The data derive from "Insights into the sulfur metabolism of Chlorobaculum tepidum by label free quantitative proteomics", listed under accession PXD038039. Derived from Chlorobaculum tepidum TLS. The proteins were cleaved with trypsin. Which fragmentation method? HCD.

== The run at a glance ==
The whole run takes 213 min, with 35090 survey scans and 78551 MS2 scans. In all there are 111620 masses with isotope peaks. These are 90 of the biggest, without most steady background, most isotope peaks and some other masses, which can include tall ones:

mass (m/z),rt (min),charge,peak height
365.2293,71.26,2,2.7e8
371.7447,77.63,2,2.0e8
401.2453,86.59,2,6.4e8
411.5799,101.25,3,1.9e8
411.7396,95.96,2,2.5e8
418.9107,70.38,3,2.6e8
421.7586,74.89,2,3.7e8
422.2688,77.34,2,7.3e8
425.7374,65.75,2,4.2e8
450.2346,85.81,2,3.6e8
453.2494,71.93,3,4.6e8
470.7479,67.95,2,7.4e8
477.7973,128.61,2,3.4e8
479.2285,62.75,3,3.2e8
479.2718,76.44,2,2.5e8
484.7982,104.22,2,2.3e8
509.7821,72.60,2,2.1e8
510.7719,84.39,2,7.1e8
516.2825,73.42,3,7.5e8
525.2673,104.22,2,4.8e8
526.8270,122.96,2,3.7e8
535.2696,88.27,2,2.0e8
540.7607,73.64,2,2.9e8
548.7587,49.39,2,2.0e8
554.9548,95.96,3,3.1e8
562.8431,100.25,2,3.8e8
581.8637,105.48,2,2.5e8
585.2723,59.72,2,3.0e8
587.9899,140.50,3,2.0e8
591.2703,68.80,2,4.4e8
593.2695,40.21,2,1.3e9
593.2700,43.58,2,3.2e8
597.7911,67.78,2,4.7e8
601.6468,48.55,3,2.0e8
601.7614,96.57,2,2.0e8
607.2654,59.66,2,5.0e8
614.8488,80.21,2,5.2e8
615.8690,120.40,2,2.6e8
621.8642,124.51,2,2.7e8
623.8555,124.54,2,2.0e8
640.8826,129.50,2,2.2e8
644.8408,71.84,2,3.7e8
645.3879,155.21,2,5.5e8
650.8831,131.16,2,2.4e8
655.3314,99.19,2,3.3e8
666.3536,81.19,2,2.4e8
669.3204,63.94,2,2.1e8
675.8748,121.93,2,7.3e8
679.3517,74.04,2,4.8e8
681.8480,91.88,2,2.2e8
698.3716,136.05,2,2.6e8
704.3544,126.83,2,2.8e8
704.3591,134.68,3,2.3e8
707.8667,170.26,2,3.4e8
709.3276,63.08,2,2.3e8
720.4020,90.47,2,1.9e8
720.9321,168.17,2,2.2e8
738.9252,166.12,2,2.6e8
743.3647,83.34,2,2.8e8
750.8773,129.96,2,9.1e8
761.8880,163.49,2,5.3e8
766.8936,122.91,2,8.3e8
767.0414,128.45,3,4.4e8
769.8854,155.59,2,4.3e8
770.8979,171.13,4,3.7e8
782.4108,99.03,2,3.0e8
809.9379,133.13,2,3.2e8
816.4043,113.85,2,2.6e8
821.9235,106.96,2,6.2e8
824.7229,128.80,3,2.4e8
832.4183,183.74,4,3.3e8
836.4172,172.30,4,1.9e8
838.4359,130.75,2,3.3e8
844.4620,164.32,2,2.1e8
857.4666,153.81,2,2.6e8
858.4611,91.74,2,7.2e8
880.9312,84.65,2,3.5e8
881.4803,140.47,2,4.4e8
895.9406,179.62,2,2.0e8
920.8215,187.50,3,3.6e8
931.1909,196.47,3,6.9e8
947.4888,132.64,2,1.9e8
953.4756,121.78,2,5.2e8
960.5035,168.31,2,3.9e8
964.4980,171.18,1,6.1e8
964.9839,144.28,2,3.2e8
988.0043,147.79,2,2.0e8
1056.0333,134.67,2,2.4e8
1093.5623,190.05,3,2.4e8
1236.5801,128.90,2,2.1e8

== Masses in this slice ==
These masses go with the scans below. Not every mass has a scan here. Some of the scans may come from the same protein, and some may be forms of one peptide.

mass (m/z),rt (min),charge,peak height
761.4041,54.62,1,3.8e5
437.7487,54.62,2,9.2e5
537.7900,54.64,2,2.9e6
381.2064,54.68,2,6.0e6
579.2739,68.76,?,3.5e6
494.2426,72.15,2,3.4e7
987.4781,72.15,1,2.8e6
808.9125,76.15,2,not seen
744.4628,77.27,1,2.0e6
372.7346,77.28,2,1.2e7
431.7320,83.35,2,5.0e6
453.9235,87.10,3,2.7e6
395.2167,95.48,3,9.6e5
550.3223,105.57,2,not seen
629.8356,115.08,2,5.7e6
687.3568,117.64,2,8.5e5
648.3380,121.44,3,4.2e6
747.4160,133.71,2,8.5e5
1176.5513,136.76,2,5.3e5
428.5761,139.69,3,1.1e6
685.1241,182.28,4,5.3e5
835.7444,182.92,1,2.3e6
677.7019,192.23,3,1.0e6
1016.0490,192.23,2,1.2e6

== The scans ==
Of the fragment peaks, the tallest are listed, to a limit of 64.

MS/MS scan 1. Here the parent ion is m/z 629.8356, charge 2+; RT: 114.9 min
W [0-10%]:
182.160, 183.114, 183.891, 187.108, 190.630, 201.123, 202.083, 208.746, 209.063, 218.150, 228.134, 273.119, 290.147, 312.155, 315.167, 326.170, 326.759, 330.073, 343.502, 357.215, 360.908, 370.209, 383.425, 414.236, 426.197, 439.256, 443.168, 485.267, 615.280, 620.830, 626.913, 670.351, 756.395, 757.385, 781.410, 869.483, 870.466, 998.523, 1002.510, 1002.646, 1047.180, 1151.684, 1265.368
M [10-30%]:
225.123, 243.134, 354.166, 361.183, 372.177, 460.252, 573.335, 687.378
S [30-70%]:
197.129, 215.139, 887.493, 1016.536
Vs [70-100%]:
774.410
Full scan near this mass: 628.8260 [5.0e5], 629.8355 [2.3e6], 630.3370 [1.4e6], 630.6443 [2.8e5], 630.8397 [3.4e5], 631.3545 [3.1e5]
Annotation: {"y2": 290.147, "y3": 361.183, "y4": 460.252, "y5": 573.335, "y6": 687.378, "y7": 774.410, "y8": 887.493, "y9": 1016.536, "b2": 243.134, "b3": 372.177, "y2-NH3": 273.119, "y6-NH3": 670.351, "y7-H2O": 756.395, "y7-NH3": 757.385, "y8-H2O": 869.483, "y8-NH3": 870.466, "y9-H2O": 998.523, "b2-H2O": 225.123, "b3-H2O": 354.166, "b7-H2O": 781.410, "a2": 215.139, "prec-H2O++": 620.830, "IS-H2O internal": 183.114, "IS internal": 201.123, "SN internal": 202.083, "NL internal": 228.134, "ISN internal": 315.167, "SNLV internal": 414.236}
Sequences that fit:
1. EIEISNLVADR, very high, 99%

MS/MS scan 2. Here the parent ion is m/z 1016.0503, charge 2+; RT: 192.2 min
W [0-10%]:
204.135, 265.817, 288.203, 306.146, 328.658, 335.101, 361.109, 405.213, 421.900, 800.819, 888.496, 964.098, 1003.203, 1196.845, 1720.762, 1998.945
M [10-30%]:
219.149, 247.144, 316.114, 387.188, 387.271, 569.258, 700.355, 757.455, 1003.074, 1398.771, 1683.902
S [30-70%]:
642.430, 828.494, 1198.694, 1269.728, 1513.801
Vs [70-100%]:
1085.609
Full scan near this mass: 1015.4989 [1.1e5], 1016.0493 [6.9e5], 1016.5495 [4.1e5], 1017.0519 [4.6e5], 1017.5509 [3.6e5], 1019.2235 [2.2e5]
Annotation: {"y2": 288.203, "y3": 387.271, "y6": 642.430, "y7": 757.455, "y8": 828.494, "y10": 1085.609, "y11": 1198.694, "y12": 1269.728, "y13": 1398.771, "y14": 1513.801, "y16": 1683.902, "b2": 247.144, "b4": 405.213, "a2": 219.149, "FTG internal": 306.146, "DEA internal": 316.114, "TGID internal": 387.188}
Sequences that fit:
1. VFTGIDEALAWADAAIVLR, very high, 99%

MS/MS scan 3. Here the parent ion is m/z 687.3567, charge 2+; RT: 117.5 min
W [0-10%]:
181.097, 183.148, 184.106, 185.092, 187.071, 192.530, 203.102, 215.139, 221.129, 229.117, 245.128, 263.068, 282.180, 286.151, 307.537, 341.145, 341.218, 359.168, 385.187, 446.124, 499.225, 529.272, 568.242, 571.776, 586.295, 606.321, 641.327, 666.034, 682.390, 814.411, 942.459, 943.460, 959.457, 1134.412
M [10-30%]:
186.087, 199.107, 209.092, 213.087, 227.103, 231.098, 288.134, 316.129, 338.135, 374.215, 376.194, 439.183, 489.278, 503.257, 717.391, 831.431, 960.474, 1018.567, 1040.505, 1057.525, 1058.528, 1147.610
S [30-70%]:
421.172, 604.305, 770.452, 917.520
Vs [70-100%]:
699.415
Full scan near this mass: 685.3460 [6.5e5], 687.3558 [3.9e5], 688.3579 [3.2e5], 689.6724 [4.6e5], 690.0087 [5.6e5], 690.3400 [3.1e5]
Annotation: {"y3": 376.194, "y4": 489.278, "y6": 699.415, "y7": 770.452, "y8": 917.520, "y9": 1018.567, "y10": 1147.610, "b2": 227.103, "y3-NH3": 359.168, "y6-NH3": 682.390, "b2-H2O": 209.092, "b3-H2O": 338.135, "b4-H2O": 439.183, "a2": 199.107, "ET-CO internal": 203.102, "ET-H2O internal": 213.087, "ET internal": 231.098, "APL internal": 282.180}
Sequences that fit:
1. EPETFAPLLSNR, very high, 99%

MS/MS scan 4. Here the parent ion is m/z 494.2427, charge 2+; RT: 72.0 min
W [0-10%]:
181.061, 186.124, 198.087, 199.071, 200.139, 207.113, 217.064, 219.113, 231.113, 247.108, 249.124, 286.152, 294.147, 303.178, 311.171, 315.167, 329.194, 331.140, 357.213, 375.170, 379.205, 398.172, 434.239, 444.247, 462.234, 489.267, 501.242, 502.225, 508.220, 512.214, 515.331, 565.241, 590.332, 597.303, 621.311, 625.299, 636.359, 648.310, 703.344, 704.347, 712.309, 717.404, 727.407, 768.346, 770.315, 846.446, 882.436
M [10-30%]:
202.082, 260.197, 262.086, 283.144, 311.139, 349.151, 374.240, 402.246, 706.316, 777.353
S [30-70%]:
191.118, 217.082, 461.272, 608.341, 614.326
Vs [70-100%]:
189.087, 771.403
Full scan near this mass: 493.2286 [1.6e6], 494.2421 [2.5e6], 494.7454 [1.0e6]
Annotation: {"y2": 260.197, "y3": 374.240, "y4": 461.272, "y5": 608.341, "y6": 771.403, "b2": 217.082, "y3-NH3": 357.213, "y4-NH3": 444.247, "y5-H2O": 590.332, "y7-H2O": 882.436, "b2-H2O": 199.071, "a2": 189.087, "SN internal": 202.082, "YF-CO internal": 283.144, "YF internal": 311.139, "SNI internal": 315.167, "FSN-H2O internal": 331.140, "FSN internal": 349.151, "YFS internal": 398.172, "FSNI internal": 462.234, "YFSN internal": 512.214}
Sequences that fit:
1. SEYFSNIK, very high, 99%
Probably co-isolated: M[Oxidation]NIPDNLR (2+), giving b2 262.086, b3 375.170, y3 402.246, y5 614.326, y6 727.407

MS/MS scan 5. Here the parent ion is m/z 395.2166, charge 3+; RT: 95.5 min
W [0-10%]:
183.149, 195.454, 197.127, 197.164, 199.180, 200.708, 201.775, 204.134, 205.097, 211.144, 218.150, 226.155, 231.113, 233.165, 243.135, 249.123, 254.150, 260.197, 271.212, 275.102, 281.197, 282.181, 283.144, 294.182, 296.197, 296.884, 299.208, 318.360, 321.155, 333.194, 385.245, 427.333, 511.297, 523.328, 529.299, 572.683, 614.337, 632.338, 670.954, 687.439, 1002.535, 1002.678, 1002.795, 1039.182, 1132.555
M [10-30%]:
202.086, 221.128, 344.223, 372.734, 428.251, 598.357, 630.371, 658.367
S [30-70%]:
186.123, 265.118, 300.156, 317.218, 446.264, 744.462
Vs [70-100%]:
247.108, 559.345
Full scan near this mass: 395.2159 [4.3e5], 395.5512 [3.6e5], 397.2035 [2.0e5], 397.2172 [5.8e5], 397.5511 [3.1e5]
Annotation: {"y2": 260.197, "y3": 317.218, "y4": 446.264, "y5": 559.345, "y6": 687.439, "y6++": 344.223, "y7": 744.462, "y7++": 372.734, "y3-H2O": 299.208, "y4-H2O": 428.251, "b2-H2O": 275.102, "a2": 265.118, "IEG internal": 300.156, "FGK internal": 333.194}
Sequences that fit:
1. EYFGKIEGLK, very high, 99%

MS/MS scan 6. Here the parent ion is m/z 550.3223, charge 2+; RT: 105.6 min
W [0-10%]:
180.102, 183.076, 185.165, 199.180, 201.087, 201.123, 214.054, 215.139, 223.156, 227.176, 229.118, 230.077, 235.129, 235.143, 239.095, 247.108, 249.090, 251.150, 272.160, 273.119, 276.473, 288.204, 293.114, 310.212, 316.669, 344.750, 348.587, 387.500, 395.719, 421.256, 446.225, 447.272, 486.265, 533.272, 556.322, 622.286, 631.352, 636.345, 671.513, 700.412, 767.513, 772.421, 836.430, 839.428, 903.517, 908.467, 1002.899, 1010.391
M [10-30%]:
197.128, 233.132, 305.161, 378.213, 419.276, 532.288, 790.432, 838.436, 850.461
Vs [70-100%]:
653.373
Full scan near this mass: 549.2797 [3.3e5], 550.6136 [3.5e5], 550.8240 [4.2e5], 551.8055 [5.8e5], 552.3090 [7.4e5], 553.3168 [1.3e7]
Annotation: {"y5": 556.322, "y6": 653.373, "y7": 790.432, "y7++": 395.719, "y8": 903.517, "b2": 197.128, "b3": 310.212, "b4": 447.272, "y6-NH3": 636.345, "a4": 419.276}
Sequences that fit:
1. PVLHPGPINR, moderate, 80%
2. another sequence or form, very low, 20%

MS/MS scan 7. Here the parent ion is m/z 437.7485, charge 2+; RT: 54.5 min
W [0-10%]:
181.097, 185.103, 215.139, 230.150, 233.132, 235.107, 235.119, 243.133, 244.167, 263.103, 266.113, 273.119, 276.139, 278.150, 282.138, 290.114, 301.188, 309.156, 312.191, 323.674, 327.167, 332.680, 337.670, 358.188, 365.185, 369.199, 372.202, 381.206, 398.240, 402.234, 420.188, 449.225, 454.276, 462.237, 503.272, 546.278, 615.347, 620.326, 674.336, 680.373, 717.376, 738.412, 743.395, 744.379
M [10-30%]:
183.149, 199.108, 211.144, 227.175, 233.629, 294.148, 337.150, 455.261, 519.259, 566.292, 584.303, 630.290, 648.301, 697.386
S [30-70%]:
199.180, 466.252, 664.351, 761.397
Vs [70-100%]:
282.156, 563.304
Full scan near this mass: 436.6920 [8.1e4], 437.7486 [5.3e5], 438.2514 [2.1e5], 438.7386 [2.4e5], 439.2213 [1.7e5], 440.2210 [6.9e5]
Annotation: {"y3": 369.199, "y4": 466.252, "y4++": 233.629, "y5": 563.304, "y5++": 282.156, "y6": 664.351, "y6++": 332.680, "y7": 761.397, "y7++": 381.206, "b2": 211.144, "b3": 312.191, "y4-NH3": 449.225, "y5-NH3": 546.278, "y6-H2O++": 323.674, "y7-H2O": 743.395, "y7-NH3": 744.379, "y7-H2O++": 372.202, "a2": 183.149, "PT-H2O internal": 181.097, "PT internal": 199.108, "PH internal": 235.119}
Sequences that fit:
1. IPTPPHGR, very high, 99%

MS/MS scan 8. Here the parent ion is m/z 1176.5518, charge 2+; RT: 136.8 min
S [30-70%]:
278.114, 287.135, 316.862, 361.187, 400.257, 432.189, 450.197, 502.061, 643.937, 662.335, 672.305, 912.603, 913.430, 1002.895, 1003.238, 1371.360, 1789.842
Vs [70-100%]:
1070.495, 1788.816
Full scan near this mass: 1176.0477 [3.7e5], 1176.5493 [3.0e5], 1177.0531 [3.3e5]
Annotation: {"y6": 662.335, "y10": 1070.495, "y16": 1788.816, "b4": 287.135, "b5": 450.197, "b5-H2O": 432.189, "GGY internal": 278.114}
Sequences that fit:
1. ATGGYIPSLEEYSASYGLTDEK at M+1, low, 60%
2. another sequence or form, low, 40%

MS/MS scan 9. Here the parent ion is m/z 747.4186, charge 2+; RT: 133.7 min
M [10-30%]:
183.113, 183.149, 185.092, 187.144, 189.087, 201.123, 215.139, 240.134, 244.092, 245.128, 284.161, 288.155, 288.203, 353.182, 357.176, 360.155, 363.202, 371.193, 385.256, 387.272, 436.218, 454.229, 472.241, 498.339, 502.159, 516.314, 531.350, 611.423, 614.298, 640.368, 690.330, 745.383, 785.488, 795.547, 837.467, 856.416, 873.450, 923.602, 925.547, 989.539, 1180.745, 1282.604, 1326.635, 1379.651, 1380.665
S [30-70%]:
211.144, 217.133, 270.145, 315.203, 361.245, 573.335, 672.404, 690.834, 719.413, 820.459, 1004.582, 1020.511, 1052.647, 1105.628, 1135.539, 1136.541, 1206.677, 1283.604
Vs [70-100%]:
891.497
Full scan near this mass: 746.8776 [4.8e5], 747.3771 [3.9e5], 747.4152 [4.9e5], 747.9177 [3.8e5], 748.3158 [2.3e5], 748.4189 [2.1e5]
Annotation: {"y3": 361.245, "y5": 531.350, "y7": 719.413, "y8": 820.459, "y9": 891.497, "y10": 1004.582, "y11": 1105.628, "y12": 1206.677, "b2": 189.087, "b3": 288.155, "b11": 1020.511, "b3-H2O": 270.145, "b4-H2O": 371.193, "b5-H2O": 472.241}
Sequences that fit:
1. TSVTTIATGMGITLK, very high, 99%
Probably co-isolated: LNEM[Oxidation]GM[Oxidation]LVGEIVR (2+), giving b3 357.176, y3 387.272, y4 516.314, y5 573.335, y6 672.404, y7 785.488, y9 989.539

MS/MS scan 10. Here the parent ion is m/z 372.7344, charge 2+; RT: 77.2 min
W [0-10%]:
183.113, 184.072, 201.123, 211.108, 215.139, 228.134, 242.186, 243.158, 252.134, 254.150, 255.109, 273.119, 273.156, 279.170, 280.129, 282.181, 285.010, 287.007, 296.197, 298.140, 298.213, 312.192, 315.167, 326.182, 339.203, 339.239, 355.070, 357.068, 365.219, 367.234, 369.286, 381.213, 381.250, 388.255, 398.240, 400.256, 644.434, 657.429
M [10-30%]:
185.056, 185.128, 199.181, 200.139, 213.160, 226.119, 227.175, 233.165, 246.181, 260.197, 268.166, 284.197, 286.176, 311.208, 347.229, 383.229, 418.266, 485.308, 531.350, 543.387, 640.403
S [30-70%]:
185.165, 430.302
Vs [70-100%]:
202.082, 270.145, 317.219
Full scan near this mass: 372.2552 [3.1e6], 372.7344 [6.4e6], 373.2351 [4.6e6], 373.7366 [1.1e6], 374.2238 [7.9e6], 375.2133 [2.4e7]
Annotation: {"y2": 260.197, "y3": 317.219, "y4": 430.302, "y5": 543.387, "y6": 657.429, "b2": 202.082, "b3": 315.167, "y2-H2O": 242.186, "y6-NH3": 640.403, "b2-H2O": 184.072, "b2-NH3": 185.056, "b3-NH3": 298.140, "IIG internal": 284.197, "NIIG internal": 398.240}
Sequences that fit:
1. SNIIGLK, very high, 99%

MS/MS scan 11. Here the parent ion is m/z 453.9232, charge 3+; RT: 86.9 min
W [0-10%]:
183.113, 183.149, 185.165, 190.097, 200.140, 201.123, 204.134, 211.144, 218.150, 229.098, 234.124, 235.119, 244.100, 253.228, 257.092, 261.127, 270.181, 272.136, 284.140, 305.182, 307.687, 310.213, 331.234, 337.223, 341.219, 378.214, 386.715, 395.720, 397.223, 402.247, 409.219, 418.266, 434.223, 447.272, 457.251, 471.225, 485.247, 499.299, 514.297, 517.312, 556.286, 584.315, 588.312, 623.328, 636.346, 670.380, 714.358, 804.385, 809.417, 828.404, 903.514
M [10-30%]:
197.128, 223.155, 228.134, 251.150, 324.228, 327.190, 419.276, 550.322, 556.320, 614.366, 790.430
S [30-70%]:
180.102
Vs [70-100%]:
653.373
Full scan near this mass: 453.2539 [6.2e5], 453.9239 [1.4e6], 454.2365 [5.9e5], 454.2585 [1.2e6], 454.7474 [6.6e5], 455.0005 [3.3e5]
Annotation: {"y3": 402.247, "y4": 499.299, "y5": 556.320, "y6": 653.373, "y6++": 327.190, "y7": 790.430, "y7++": 395.720, "y8": 903.514, "y10++": 550.322, "b2": 261.127, "b4": 457.251, "y2-NH3": 272.136, "y6-NH3": 636.346, "b2-CH4SO": 197.128, "b11-H2O++": 584.315, "PVL internal": 310.213, "PVLH internal": 447.272}
Sequences that fit:
1. LM[Oxidation]PVLHPGPINR, very high, 99%

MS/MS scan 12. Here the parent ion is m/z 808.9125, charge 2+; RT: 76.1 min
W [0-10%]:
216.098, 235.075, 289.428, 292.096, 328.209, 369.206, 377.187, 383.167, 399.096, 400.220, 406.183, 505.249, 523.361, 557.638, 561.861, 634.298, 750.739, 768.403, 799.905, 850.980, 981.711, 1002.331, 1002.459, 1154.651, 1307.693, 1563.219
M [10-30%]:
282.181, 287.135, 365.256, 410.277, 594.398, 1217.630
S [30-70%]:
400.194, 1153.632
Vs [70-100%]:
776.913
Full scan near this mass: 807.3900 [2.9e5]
Annotation: no ion series assigned
Sequences that fit: not identified

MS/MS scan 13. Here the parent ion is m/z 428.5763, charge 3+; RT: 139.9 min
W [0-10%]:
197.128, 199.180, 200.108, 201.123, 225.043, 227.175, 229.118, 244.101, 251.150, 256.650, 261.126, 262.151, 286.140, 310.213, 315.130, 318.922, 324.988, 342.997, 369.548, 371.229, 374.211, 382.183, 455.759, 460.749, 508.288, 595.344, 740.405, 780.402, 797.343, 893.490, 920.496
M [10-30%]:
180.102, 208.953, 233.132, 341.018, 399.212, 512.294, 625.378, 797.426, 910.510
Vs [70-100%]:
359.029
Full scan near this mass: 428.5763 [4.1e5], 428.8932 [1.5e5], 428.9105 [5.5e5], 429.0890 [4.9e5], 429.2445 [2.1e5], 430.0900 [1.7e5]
Annotation: {"y2": 262.151, "y3": 399.212, "y3++": 200.108, "y4": 512.294, "y4++": 256.650, "y5": 625.378, "y6": 740.405, "y7": 797.426, "y8": 910.510, "y8++": 455.759, "b2": 261.126, "b3": 374.211, "y3-NH3": 382.183, "y7-NH3": 780.402, "y8-NH3": 893.490, "b2-CH4SO": 197.128, "b3-CH4SO": 310.213, "b6-CH4SO": 595.344, "a2": 233.132, "LGD internal": 286.140}
Sequences that fit:
1. IM[Oxidation]ILGDILHSR, very high, 99%

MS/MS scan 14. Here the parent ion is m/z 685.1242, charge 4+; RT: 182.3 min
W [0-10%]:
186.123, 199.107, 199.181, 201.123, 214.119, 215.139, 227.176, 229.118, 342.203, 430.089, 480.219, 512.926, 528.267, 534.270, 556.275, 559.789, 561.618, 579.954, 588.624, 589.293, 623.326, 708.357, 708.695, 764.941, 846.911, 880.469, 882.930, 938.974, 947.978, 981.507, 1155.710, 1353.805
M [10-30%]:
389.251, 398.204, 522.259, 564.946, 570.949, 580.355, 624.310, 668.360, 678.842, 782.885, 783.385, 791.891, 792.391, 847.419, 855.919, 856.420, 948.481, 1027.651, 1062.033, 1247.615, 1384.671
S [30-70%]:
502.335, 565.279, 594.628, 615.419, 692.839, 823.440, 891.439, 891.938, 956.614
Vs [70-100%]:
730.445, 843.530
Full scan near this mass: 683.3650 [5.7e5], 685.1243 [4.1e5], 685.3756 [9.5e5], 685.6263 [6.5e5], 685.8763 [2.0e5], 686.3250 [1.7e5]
Annotation: {"y3": 389.251, "y4": 502.335, "y5": 615.419, "y6": 730.445, "y7": 843.530, "y8": 956.614, "y9": 1027.651, "y10": 1155.710, "y12": 1353.805, "b5": 580.355, "b8": 823.440, "b9": 880.469, "b10": 981.507, "b11++": 559.789, "b12": 1247.615, "b12++": 624.310, "b13": 1384.671, "b13++": 692.839, "b15++": 791.891, "b15+++": 528.267, "b16++": 855.919, "b16+++": 570.949, "b17++": 891.439, "b17+++": 594.628, "b18++": 947.978, "b20++": 1062.033, "b20+++": 708.357, "y3-H2O++": 186.123, "b15-H2O++": 782.885, "b16-H2O++": 846.911, "b17-NH3++": 882.930, "b18-H2O++": 938.974, "PT internal": 199.107, "LL-CO internal": 199.181, "LD-CO internal": 201.123, "LT internal": 215.139, "LL internal": 227.176, "LD internal": 229.118, "LLD internal": 342.203, "PTQA internal": 398.204, "b20+++ isotope": 708.695, "b15-H2O++ isotope": 783.385, "b15++ isotope": 792.391, "b16-H2O++ isotope": 847.419, "b16++ isotope": 856.420, "b17++ isotope": 891.938}
Sequences that fit:
1. RPVINAGDGTHEHPTQALLDLLTLR, very high, 99%

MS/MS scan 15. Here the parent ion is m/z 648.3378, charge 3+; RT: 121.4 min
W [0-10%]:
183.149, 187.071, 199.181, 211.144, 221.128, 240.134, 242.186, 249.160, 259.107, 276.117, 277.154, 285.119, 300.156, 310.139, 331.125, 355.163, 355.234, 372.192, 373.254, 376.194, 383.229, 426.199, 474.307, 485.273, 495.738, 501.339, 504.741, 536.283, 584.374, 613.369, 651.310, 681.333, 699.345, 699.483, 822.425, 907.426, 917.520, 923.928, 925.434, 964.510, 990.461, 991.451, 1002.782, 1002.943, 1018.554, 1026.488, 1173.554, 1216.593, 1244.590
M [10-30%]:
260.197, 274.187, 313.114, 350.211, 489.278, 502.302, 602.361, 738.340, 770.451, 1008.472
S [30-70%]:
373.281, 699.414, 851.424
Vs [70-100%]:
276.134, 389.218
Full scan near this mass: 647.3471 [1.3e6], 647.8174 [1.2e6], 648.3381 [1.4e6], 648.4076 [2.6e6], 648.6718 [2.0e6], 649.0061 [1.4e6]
Relative to scan 3, the neutral mass is about 569.29 Da heavier. Shared peaks include scan 3's y3, y4, y6, y7 and y8.
Annotation: {"y3": 376.194, "y4": 489.278, "y5": 602.361, "y6": 699.414, "y6++": 350.211, "y7": 770.451, "y8": 917.520, "y14++": 822.425, "b2": 187.071, "b3": 300.156, "b6": 699.345, "b8": 925.434, "b9": 1026.488, "b10": 1173.554, "b11": 1244.590, "b6-H2O": 681.333, "b8-H2O": 907.426, "b9-H2O": 1008.472, "b9-H2O++": 504.741, "a11": 1216.593}
Sequences that fit:
1. EGLNREPETFAPLLSNR, very high, 99%

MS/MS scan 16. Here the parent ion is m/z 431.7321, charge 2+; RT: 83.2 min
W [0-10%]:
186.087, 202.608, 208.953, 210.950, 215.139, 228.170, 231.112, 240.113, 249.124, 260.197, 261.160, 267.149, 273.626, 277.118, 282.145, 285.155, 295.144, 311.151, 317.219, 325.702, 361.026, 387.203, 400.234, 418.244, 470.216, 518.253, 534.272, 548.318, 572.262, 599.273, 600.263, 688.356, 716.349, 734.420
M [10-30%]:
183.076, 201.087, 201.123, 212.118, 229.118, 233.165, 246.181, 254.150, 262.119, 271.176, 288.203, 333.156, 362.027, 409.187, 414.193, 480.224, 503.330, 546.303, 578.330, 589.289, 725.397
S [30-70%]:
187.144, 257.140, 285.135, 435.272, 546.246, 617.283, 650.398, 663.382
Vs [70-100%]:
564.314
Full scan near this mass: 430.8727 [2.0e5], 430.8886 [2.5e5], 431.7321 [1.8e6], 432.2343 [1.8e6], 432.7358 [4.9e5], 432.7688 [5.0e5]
Annotation: {"y2": 246.181, "y3": 317.219, "y5": 578.330, "y6": 725.397, "b2": 285.135, "b4": 546.246, "b4++": 273.626, "b5": 617.283, "b6": 716.349, "y2-H2O": 228.170, "b3-H2O": 414.193, "b5-H2O": 599.273, "a2": 257.140, "a4": 518.253, "a5": 589.289, "a6": 688.356, "NAV internal": 285.155, "FNA internal": 333.156, "FFN internal": 409.187, "FFNA internal": 480.224}
Sequences that fit:
1. HFFNAVK, very high, 98%
Probably co-isolated: EAVEFIR (2+), giving b2 201.087, y2 288.203, y3 435.272, y4 564.314, y5 663.382, y6 734.420

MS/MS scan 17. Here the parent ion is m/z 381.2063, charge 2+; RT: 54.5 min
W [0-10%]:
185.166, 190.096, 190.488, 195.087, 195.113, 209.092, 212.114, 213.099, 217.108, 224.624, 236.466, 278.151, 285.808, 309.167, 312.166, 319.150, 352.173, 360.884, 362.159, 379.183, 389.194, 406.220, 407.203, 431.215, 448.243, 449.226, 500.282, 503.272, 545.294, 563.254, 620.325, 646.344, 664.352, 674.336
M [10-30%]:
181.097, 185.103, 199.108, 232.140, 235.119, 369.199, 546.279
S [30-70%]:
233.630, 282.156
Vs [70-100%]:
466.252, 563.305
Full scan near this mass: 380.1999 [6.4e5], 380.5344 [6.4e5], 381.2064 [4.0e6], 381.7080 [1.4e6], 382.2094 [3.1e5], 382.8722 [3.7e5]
Compared with scan 7, the neutral mass is about 113.08 Da lighter. Recurring here: that scan's y3, y4, y4++, y5, y5++ and y6. Moved by the same mass: scan 7's b3 to 199.108 (b2 here).
Annotation: {"y2": 232.140, "y3": 369.199, "y4": 466.252, "y4++": 233.630, "y5": 563.305, "y5++": 282.156, "y6": 664.352, "b2": 199.108, "y3-NH3": 352.173, "y4-H2O": 448.243, "y4-NH3": 449.226, "y5-NH3": 546.279, "y6-H2O": 646.344, "b2-H2O": 181.097, "b3-H2O": 278.151, "HG internal": 195.087, "PP internal": 195.113, "PH internal": 235.119, "PPHG internal": 389.194}
Sequences that fit:
1. PTPPHGR, very high, 99%

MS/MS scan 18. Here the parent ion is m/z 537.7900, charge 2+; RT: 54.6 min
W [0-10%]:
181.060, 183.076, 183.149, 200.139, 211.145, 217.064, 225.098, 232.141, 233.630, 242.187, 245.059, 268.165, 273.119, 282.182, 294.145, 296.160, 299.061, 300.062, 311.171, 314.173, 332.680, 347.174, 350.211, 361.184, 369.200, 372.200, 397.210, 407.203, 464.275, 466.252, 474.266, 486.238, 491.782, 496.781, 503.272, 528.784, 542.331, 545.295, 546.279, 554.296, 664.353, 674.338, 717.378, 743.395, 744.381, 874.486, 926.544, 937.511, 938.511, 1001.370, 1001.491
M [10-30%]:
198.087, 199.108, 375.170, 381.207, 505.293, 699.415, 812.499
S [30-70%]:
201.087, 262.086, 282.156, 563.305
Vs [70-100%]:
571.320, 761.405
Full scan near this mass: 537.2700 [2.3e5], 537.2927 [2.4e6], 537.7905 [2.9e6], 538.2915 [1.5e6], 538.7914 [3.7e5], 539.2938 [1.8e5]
Against scan 7, this peptide measures about 200.08 Da heavier. Shared peaks include scan 7's y3, y4, y5, y5++, y6, y6++, y7 and y7++.
Annotation: {"y2": 232.141, "y3": 369.200, "y4": 466.252, "y5": 563.305, "y5++": 282.156, "y6": 664.353, "y6++": 332.680, "y7": 761.405, "y7++": 381.207, "y8": 874.486, "b2": 201.087, "b3": 314.173, "y5-NH3": 546.279, "y7-H2O": 743.395, "y7-NH3": 744.381, "y7-H2O++": 372.200, "b2-H2O": 183.076, "b3-H2O": 296.160, "prec-H2O++": 528.784, "IP-CO internal": 183.149, "PT internal": 199.108, "IP internal": 211.145, "AIP internal": 282.182}
Sequences that fit:
1. EAIPTPPHGR, very high, 99%

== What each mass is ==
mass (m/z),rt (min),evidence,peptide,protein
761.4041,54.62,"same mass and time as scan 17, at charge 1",PTPPHGR,ndhI
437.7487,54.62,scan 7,IPTPPHGR,ndhI
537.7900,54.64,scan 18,EAIPTPPHGR,ndhI
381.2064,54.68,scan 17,PTPPHGR,ndhI
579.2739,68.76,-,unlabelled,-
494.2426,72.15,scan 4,SEYFSNIK,ndhI
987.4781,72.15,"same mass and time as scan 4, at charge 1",SEYFSNIK,ndhI
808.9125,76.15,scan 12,unlabelled,-
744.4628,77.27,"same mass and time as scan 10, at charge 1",SNIIGLK,pyrB
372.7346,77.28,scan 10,SNIIGLK,pyrB
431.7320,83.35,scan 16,HFFNAVK,ndhI
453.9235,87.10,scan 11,LM[Oxidation]PVLHPGPINR,pyrB
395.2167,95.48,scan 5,EYFGKIEGLK,pyrB
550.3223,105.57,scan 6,PVLHPGPINR (uncertain),"pyrB, if the peptide is right"
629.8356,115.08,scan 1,EIEISNLVADR,pyrB
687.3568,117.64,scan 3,EPETFAPLLSNR,pyrB
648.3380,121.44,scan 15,EGLNREPETFAPLLSNR,pyrB
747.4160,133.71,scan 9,TSVTTIATGMGITLK,ndhI
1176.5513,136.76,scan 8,ATGGYIPSLEEYSASYGLTDEK at M+1 (uncertain),"pyrB, if the peptide is right"
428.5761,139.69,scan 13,IM[Oxidation]ILGDILHSR,pyrB
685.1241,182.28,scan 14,RPVINAGDGTHEHPTQALLDLLTLR,pyrB
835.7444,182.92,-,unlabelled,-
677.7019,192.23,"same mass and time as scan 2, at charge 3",VFTGIDEALAWADAAIVLR,pyrB
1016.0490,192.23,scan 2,VFTGIDEALAWADAAIVLR,pyrB

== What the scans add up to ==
- Scans 1, 2, 3, 5, 10, 11, 13, 14 and 15: 9 peptides of Aspartate carbamoyltransferase catalytic subunit (pyrB, Q8KBI7). These scans cover residues 27-43, 121-166, 170-176, 202-220 and 254-276 of its 308 residues. Scans 6 and 8 may belong here too.
- Scans 4, 7, 9, 16, 17 and 18: 6 peptides of NADH dehydrogenase I, 23 kDa subunit (ndhI, Q8KEB8). These scans cover residues 2-31 and 58-67 of its 216 residues.